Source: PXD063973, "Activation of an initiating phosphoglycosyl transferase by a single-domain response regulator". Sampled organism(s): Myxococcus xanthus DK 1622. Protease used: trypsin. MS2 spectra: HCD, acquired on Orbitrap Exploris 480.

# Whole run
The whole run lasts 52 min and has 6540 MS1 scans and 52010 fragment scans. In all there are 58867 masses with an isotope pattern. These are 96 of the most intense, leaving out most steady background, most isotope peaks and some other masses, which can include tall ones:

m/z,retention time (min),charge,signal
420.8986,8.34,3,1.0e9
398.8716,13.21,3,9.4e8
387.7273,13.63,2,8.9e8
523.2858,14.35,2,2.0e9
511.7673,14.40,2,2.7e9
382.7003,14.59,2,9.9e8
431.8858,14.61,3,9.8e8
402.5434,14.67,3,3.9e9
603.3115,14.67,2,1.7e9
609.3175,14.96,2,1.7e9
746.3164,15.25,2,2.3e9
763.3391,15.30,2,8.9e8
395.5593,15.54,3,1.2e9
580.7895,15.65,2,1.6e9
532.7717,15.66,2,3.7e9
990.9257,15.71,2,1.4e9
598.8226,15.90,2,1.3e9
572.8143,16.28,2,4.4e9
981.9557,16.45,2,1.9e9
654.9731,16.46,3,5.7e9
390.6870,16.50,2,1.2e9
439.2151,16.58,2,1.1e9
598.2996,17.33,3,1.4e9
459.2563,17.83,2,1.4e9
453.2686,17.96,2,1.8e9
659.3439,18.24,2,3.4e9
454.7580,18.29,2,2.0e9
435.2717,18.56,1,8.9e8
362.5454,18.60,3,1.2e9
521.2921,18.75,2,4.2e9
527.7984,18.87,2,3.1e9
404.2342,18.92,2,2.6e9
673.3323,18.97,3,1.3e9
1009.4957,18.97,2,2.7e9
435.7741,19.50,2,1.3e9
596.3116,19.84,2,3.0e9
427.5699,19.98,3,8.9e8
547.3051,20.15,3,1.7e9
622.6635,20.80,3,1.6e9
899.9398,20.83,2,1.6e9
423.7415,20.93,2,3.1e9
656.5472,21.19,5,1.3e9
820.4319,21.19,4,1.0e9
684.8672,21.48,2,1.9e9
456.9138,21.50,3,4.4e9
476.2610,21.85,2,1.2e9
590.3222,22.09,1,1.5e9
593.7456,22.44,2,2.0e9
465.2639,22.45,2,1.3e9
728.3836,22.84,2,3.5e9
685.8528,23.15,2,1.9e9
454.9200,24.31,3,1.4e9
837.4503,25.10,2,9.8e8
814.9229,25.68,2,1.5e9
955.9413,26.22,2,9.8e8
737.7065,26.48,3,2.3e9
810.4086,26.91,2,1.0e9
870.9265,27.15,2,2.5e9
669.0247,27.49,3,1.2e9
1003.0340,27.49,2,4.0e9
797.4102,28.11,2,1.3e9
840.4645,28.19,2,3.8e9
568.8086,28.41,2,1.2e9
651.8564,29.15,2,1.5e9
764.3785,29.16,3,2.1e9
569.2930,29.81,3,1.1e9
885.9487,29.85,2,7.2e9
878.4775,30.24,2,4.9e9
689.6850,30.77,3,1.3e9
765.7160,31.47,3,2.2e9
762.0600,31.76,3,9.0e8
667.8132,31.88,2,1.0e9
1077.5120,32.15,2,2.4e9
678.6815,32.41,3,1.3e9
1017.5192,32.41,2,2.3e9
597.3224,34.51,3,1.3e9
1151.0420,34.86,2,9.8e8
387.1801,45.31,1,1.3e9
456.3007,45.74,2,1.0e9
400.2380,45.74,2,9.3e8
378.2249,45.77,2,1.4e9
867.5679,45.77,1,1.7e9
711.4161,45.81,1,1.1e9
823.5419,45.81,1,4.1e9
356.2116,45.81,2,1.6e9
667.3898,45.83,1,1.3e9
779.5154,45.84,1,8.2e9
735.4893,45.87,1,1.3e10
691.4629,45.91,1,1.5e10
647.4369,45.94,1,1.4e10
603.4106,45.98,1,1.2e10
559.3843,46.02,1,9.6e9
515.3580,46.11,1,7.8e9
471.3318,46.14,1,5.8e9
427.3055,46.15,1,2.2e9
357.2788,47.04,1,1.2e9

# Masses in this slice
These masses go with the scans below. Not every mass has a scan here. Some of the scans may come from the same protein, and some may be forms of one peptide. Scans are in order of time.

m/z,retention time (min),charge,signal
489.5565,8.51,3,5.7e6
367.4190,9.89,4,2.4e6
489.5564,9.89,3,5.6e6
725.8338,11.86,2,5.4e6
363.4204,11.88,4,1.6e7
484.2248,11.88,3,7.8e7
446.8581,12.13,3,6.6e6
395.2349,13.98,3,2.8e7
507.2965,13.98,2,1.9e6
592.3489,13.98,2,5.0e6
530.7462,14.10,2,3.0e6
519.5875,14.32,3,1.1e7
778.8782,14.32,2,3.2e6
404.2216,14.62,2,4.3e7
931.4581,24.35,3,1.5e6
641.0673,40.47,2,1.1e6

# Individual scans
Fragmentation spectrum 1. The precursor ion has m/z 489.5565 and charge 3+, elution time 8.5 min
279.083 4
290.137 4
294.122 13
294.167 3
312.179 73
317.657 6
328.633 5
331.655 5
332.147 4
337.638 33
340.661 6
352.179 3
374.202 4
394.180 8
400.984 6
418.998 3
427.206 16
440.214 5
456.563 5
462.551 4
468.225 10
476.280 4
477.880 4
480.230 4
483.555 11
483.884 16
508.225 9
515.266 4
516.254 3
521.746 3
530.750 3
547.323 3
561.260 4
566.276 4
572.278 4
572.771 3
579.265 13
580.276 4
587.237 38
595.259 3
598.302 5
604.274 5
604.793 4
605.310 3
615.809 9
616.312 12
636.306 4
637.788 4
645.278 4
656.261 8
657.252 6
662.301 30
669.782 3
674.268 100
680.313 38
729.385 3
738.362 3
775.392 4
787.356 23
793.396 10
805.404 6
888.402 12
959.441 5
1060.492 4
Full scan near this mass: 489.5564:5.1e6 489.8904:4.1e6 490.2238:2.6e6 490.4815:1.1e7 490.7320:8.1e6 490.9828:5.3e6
Rank 1: KMM[+15.9949]TATLSC[+57.0215]DHR 80%; KM[+15.9949]MTATLSC[+57.0215]DHR 15%
Fragment assignments (best match):
- y_2+, 312.179
- y_3+, 427.206
- y_4+, 587.237
- y_4++, 294.122
- y_5+, 674.268
- y_5++, 337.638
- y_6+, 787.356
- y_6++, 394.180
- y_7+, 888.402
- y_8+, 959.441
- y_8++, 480.230
- y_9+, 1060.492
- y_9++, 530.750
- y_11++, 669.782
- b_4+, 508.225
- b_5+, 579.265
- b_5++, 290.137
- b_6+, 680.313
- b_6++, 340.661
- b_7+, 793.396
- y_2-H2O+, 294.167
- y_5-H2O+, 656.261
- y_5-H2O++, 328.633
- y_9-H2O++, 521.746
- y_10-H2O++, 595.259
- y_11-CH4SO++, 637.788
- b_5-CH4SO+, 515.266
- b_5-H2O+, 561.260
- b_6-CH4SO+, 616.312
- b_6-H2O+, 662.301
- b_6-H2O++, 331.655
- b_6-NH3++, 332.147
- b_7-H2O+, 775.392
- precursor-CH4SO+++, 468.225
- precursor-H2O+++, 483.555
- precursor-NH3+++, 483.884
- internal MM[+15.9949], 279.083

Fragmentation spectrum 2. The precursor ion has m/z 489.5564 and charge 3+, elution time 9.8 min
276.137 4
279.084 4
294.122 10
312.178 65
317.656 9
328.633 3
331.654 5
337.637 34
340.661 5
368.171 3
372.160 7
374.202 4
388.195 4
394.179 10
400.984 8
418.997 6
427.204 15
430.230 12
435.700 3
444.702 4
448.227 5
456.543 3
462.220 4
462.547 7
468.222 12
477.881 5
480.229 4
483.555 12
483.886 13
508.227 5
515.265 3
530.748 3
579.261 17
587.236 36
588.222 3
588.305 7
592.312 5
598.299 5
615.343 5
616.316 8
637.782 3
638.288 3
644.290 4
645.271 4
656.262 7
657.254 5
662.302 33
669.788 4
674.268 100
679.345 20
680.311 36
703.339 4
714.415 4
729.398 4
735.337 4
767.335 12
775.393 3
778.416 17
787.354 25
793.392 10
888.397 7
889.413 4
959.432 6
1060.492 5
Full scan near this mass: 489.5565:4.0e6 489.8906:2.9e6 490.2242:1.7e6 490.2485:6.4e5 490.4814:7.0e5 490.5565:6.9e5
Rank 1: KM[+15.9949]MTATLSC[+57.0215]DHR 80%; KMM[+15.9949]TATLSC[+57.0215]DHR 15%
Fragment assignments (best match):
- y_2+, 312.178
- y_3+, 427.204
- y_4+, 587.236
- y_4++, 294.122
- y_5+, 674.268
- y_5++, 337.637
- y_6+, 787.354
- y_6++, 394.179
- y_7+, 888.397
- y_7++, 444.702
- y_8+, 959.432
- y_8++, 480.229
- y_9+, 1060.492
- y_9++, 530.748
- y_11++, 669.788
- b_2+, 276.137
- b_4+, 508.227
- b_5+, 579.261
- b_6+, 680.311
- b_6++, 340.661
- b_7+, 793.392
- y_5-H2O+, 656.262
- y_5-H2O++, 328.633
- y_7-H2O++, 435.700
- y_11-CH4SO++, 637.782
- b_5-CH4SO+, 515.265
- b_6-CH4SO+, 616.316
- b_6-H2O+, 662.302
- b_6-H2O++, 331.654
- b_7-CH4SO+, 729.398
- b_7-H2O+, 775.393
- b_7-H2O++, 388.195
- precursor-CH4SO+++, 468.222
- precursor-H2O+++, 483.555
- precursor-NH3+++, 483.886
- internal M[+15.9949]M, 279.084
- y_11-CH4SO++ M+1, 638.288

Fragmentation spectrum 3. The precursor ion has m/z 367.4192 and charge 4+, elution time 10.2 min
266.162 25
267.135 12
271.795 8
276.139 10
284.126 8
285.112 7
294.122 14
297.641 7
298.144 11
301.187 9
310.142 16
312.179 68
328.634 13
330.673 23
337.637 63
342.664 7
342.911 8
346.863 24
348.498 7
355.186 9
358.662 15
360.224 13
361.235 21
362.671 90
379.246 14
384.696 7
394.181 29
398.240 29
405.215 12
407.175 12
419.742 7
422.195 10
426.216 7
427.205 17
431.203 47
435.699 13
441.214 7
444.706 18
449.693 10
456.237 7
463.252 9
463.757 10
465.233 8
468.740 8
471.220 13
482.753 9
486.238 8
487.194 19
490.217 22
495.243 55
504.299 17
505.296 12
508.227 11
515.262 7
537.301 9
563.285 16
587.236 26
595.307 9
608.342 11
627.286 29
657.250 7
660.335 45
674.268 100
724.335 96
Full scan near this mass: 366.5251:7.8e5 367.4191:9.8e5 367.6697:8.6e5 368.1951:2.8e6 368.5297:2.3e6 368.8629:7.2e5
Rank 1: KM[+15.9949]MTATLSC[+57.0215]DHR 80%; KMM[+15.9949]TATLSC[+57.0215]DHR 15%
Fragment assignments (best match):
- y_2+, 312.179
- y_3+, 427.205
- y_4+, 587.236
- y_4++, 294.122
- y_5+, 674.268
- y_5++, 337.637
- y_6++, 394.181
- y_7++, 444.706
- b_2+, 276.139
- b_3+, 407.175
- b_4+, 508.227
- y_5-NH3+, 657.250
- y_5-H2O++, 328.634
- y_7-H2O++, 435.699
- y_8-H2O++, 471.220
- b_4-H2O+, 490.217
- b_5-CH4SO+, 515.262

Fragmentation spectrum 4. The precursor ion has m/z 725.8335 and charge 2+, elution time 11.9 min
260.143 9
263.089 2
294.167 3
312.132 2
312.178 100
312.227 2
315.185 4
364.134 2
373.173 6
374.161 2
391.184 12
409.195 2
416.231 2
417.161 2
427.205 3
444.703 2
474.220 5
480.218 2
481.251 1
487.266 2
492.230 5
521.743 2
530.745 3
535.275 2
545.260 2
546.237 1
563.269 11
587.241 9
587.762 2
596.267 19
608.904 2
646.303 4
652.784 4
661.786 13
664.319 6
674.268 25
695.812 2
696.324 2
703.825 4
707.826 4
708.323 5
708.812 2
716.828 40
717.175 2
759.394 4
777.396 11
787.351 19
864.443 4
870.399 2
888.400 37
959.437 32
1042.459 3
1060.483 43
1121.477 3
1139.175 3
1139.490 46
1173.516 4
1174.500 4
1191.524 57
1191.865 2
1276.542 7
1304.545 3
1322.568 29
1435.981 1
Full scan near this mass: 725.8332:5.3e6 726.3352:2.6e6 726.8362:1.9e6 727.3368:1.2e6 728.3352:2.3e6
Rank 1: KMMTATLSC[+57.0215]DHR 99%
Fragment assignments:
- y_2+, 312.178
- y_3+, 427.205
- y_4+, 587.241
- y_5+, 674.268
- y_6+, 787.351
- y_7+, 888.400
- y_7++, 444.703
- y_8+, 959.437
- y_8++, 480.218
- y_9+, 1060.483
- y_9++, 530.745
- y_10+, 1191.524
- y_10++, 596.267
- y_11+, 1322.568
- y_11++, 661.786
- b_2+, 260.143
- b_3+, 391.184
- b_4+, 492.230
- b_5+, 563.269
- b_6+, 664.319
- b_7+, 777.396
- b_10+, 1139.490
- b_11+, 1276.542
- y_2-H2O+, 294.167
- y_3-H2O+, 409.195
- y_9-H2O++, 521.743
- y_10-H2O+, 1173.516
- y_10-NH3+, 1174.500
- y_11-H2O+, 1304.545
- y_11-H2O++, 652.784
- b_3-H2O+, 373.173
- b_3-NH3+, 374.161
- b_4-H2O+, 474.220
- b_5-H2O+, 545.260
- b_5-NH3+, 546.237
- b_6-H2O+, 646.303
- b_7-H2O+, 759.394
- b_10-H2O+, 1121.477
- a_5+, 535.275
- precursor-H2O++, 716.828
- internal MM, 263.089
- internal MMT, 364.134

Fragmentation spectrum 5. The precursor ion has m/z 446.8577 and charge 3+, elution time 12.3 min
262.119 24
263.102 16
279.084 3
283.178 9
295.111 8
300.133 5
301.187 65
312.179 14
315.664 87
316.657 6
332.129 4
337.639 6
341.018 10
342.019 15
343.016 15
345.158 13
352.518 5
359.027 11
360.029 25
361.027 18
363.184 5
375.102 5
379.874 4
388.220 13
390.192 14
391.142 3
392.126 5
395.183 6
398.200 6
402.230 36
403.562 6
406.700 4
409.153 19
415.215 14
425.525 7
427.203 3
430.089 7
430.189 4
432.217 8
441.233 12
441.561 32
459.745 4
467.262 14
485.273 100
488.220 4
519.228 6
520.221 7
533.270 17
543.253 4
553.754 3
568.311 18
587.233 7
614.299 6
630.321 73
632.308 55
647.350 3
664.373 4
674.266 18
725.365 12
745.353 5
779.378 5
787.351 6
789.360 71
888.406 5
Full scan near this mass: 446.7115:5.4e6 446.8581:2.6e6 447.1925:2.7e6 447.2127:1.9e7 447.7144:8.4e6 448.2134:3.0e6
Against scan 4, this peptide measures about 112.10 Da lighter. The peaks in common include that scan's y_2+, y_3+, y_4+, y_5+, y_6+ and y_7+. Shifted by that mass: scan 4's b_3+ to 279.084 (b_2+ here).
Rank 1: MM[+15.9949]TATLSC[+57.0215]DHR 50%; M[+15.9949]MTATLSC[+57.0215]DHR 35%
Fragment assignments (best match):
- y_2+, 312.179
- y_3+, 427.203
- y_4+, 587.233
- y_5+, 674.266
- y_5++, 337.639
- y_6+, 787.351
- y_7+, 888.406
- b_2+, 279.084
- b_5-CH4SO+, 488.220
- precursor-CH4SO+++, 425.525
Likely also present: NFM[+15.9949]PSPGK [z=2] - b_2+ 262.119, y_3+ 301.187, y_4+ 388.220, b_3+ 409.153, y_5+ 485.273, y_6+ 632.308, y_7+ 779.378

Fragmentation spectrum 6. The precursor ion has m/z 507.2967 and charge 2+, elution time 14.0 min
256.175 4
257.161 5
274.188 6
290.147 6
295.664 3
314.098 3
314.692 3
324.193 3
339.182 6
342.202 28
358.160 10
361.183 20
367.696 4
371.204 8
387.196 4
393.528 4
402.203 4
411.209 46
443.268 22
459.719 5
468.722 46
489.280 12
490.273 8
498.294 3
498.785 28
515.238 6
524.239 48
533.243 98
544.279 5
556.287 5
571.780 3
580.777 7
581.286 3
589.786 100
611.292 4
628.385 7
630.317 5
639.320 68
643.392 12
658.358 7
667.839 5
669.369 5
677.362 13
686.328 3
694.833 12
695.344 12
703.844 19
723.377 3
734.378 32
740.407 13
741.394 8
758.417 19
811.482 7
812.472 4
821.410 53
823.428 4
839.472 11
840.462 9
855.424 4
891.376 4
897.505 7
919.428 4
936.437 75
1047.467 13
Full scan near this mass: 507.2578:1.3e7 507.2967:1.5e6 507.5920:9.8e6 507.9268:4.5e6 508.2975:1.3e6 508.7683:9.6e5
Rank 1: VRDGQLAVR 85%
Fragment assignments:
- y_2+, 274.188
- y_6+, 643.392
- y_7+, 758.417
- b_2+, 256.175
- b_3+, 371.204
- b_5+, 556.287
- b_6+, 669.369
- b_7+, 740.407
- b_8+, 839.472
- y_2-NH3+, 257.161
- y_7-NH3+, 741.394
- b_7-NH3+, 723.377
- a_8+, 811.482
- precursor-H2O++, 498.294
- precursor-NH3++, 498.785

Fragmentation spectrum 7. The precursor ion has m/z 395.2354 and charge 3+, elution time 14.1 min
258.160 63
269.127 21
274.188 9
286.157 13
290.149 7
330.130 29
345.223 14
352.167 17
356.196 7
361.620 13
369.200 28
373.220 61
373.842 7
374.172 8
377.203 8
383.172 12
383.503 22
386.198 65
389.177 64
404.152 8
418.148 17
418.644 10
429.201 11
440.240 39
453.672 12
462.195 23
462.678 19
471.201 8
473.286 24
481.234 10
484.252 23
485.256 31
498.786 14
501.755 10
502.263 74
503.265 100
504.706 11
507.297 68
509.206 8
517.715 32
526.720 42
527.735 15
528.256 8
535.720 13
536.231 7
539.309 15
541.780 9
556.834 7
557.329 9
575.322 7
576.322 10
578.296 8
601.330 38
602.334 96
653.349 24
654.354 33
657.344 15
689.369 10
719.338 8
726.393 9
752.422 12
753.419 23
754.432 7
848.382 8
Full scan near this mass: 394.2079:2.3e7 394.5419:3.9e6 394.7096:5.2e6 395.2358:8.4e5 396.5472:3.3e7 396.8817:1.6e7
Rank 1: AVVRDGQLAVR 90%
Fragment assignments:
- y_2+, 274.188
- y_3+, 345.223
- y_9++, 507.297
- y_10++, 556.834
- b_7+, 726.393
- y_9-NH3++, 498.786
Likely also present: VDDVVNVAGHR [z=3] - b_3+ 330.130, y_3+ 369.200, b_4+ 429.201, y_4+ 440.240, y_5+ 539.309, y_6+ 653.349, y_7+ 752.422

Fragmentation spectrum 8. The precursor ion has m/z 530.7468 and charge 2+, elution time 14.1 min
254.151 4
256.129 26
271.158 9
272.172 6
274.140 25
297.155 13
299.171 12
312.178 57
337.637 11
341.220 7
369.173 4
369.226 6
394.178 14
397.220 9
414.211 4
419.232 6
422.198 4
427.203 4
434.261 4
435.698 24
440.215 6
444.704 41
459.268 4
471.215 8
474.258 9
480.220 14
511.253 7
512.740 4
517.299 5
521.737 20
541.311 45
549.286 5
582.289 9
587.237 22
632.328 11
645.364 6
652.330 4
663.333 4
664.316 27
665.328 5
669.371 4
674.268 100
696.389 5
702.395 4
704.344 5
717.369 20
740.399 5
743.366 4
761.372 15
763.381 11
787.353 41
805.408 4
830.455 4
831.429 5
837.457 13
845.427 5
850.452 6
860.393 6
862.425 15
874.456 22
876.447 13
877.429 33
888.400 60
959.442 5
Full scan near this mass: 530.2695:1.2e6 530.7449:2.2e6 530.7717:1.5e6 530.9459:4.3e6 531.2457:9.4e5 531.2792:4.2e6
Relative to scan 4, the neutral mass is about 390.17 Da lighter. Shared peaks include that scan's y_3+, y_4+, y_5+, y_6+, y_7+, y_7++, y_8+ and y_8++. Moved by the same mass: scan 4's b_6+ to 274.140 (b_3+ here).
Rank 1: TATLSC[+57.0215]DHR 99%
Fragment assignments:
- y_2+, 312.178
- y_3+, 427.203
- y_4+, 587.237
- y_5+, 674.268
- y_5++, 337.637
- y_6+, 787.353
- y_6++, 394.178
- y_7+, 888.400
- y_7++, 444.704
- y_8+, 959.442
- y_8++, 480.220
- b_3+, 274.140
- b_5+, 474.258
- y_7-H2O++, 435.698
- y_8-H2O++, 471.215
- b_3-H2O+, 256.129
- precursor-H2O++, 521.737

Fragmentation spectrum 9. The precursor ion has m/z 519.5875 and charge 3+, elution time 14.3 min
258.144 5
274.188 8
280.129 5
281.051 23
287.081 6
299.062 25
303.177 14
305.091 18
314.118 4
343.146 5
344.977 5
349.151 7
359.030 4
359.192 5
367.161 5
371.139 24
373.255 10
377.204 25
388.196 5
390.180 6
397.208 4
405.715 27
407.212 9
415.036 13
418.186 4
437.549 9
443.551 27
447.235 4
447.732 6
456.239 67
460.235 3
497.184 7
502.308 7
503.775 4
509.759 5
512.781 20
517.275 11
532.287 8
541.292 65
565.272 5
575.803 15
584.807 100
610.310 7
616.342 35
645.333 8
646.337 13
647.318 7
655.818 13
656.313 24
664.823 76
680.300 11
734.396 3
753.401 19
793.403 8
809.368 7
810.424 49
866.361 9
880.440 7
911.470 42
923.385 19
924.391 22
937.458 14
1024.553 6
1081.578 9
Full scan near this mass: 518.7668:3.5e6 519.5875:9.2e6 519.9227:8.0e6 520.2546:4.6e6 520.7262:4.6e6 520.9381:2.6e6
Rank 1: EVC[+57.0215]SGLTGHNEVVR 99%
Fragment assignments:
- y_2+, 274.188
- y_3+, 373.255
- y_5+, 616.342
- y_6+, 753.401
- y_6++, 377.204
- y_7+, 810.424
- y_7++, 405.715
- y_8+, 911.470
- y_8++, 456.239
- y_9+, 1024.553
- y_9++, 512.781
- y_10+, 1081.578
- y_10++, 541.292
- y_11++, 584.807
- y_12++, 664.823
- y_12+++, 443.551
- y_7-NH3+, 793.403
- y_8-H2O++, 447.235
- y_9-H2O++, 503.775
- y_10-H2O++, 532.287
- y_11-H2O++, 575.803
- y_12-H2O++, 655.818
- y_12-NH3++, 656.313
- b_3-H2O+, 371.139
- internal SGL, 258.144
- internal C[+57.0215]SG-H2O, 287.081
- internal C[+57.0215]SG, 305.091
- internal SGLT, 359.192

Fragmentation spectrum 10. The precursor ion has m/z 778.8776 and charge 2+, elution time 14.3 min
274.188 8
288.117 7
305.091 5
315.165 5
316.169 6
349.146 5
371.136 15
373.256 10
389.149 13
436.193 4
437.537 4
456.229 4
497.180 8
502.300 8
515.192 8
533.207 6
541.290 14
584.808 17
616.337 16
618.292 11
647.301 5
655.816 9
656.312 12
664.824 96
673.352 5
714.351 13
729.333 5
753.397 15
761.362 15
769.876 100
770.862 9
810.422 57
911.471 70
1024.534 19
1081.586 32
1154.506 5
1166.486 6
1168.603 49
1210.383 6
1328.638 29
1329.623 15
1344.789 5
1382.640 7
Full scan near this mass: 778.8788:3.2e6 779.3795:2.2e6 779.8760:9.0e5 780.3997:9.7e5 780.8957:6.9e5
The same neutral mass as scan 9, in a different charge state and at about the same time. Shared peaks include scan 9's y_5+, y_6+, y_7+, y_8+, y_10+, y_10++, y_11++ and y_12++.
Rank 1: EVC[+57.0215]SGLTGHNEVVR 99%
Fragment assignments:
- y_2+, 274.188
- y_3+, 373.256
- y_4+, 502.300
- y_5+, 616.337
- y_6+, 753.397
- y_7+, 810.422
- y_8+, 911.471
- y_10+, 1081.586
- y_10++, 541.290
- y_11+, 1168.603
- y_11++, 584.808
- y_12+, 1328.638
- y_12++, 664.824
- y_13++, 714.351
- b_3+, 389.149
- b_5+, 533.207
- b_13+, 1382.640
- y_12-H2O++, 655.816
- y_12-NH3++, 656.312
- b_3-H2O+, 371.136
- b_5-H2O+, 515.192
- b_7-H2O+, 729.333
- b_11-H2O+, 1166.486
- precursor-H2O++, 769.876
- internal C[+57.0215]SG, 305.091

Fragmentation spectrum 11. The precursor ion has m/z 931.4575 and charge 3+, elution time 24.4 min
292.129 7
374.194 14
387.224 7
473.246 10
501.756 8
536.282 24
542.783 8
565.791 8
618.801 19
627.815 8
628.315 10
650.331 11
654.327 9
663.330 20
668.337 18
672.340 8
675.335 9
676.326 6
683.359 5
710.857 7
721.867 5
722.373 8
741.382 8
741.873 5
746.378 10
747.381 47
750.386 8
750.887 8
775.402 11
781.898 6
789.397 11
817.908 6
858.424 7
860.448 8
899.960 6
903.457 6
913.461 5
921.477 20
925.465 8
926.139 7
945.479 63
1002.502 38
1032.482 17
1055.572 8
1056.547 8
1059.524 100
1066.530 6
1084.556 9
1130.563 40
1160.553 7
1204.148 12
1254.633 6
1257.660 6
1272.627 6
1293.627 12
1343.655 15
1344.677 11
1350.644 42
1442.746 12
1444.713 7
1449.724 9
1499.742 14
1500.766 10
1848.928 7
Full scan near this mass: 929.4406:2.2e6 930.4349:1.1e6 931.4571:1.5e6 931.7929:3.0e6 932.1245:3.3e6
Rank 1: KFYQTPGVYSTAVGYAGGPTPNPTYR 99%
Fragment assignments:
- y_4+, 536.282
- y_5+, 650.331
- y_6+, 747.381
- y_6++, 374.194
- y_8+, 945.479
- y_8++, 473.246
- y_9+, 1002.502
- y_9++, 501.756
- y_10+, 1059.524
- y_11+, 1130.563
- y_11++, 565.791
- y_12+, 1293.627
- y_13+, 1350.644
- y_14+, 1449.724
- b_5+, 668.337
- b_8+, 921.477
- b_9+, 1084.556
- b_9++, 542.783
- b_11+, 1272.627
- b_12+, 1343.655
- b_12++, 672.340
- b_13+, 1442.746
- b_13++, 721.867
- b_14+, 1499.742
- b_14++, 750.386
- b_8-H2O+, 903.457
- b_9-H2O+, 1066.530
- b_11-H2O+, 1254.633
- b_11-H2O++, 627.815
- b_11-NH3++, 628.315
- b_12-H2O++, 663.330
- b_14-H2O++, 741.382
- b_14-NH3++, 741.873
- b_16-H2O++, 858.424
- precursor-H2O+++, 925.465
- internal YQ, 292.129
- b_13++ M+1, 722.373
- b_14++ M+1, 750.887

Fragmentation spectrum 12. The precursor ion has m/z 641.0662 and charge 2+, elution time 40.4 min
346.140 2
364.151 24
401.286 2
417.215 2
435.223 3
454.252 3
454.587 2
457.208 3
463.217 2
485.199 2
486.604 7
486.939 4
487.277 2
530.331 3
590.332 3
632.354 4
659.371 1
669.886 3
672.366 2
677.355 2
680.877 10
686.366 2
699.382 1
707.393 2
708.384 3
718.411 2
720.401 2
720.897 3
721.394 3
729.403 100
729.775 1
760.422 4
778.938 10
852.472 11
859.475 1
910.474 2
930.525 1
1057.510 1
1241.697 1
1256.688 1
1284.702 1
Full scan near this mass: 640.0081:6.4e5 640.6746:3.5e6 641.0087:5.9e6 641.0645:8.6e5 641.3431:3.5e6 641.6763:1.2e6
Rank 1: no peptide assigned

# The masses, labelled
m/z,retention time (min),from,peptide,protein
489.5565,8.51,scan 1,KMM[+15.9949]TATLSC[+57.0215]DHR (site uncertain),pdhC
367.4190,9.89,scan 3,KM[+15.9949]MTATLSC[+57.0215]DHR (site uncertain),pdhC
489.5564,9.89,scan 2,KM[+15.9949]MTATLSC[+57.0215]DHR (site uncertain),pdhC
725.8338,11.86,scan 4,KMMTATLSC[+57.0215]DHR,pdhC
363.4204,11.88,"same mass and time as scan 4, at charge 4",KMMTATLSC[+57.0215]DHR,pdhC
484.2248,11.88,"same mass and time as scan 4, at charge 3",KMMTATLSC[+57.0215]DHR,pdhC
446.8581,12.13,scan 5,MM[+15.9949]TATLSC[+57.0215]DHR (site uncertain),pdhC
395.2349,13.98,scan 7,AVVRDGQLAVR,pdhC
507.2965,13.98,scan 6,VRDGQLAVR,pdhC
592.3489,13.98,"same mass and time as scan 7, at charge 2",AVVRDGQLAVR,pdhC
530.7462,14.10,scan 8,TATLSC[+57.0215]DHR,pdhC
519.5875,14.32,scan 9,EVC[+57.0215]SGLTGHNEVVR,msrA
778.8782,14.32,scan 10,EVC[+57.0215]SGLTGHNEVVR,msrA
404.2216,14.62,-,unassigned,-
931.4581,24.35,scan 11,KFYQTPGVYSTAVGYAGGPTPNPTYR,msrA
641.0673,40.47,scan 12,unassigned,-

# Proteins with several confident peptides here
- Scans 1, 2, 3, 4, 5, 6, 7 and 8: 5 peptides of Acetyltransferase component of pyruvate dehydrogenase complex (pdhC, Q1D8Y6). These scans cover residues 479-501 of its 527 residues.
- Scans 9, 10 and 11: 2 peptides of Peptide methionine sulfoxide reductase MsrA (msrA, Q1CWQ0). These scans cover residues 62-101 of its 218 residues.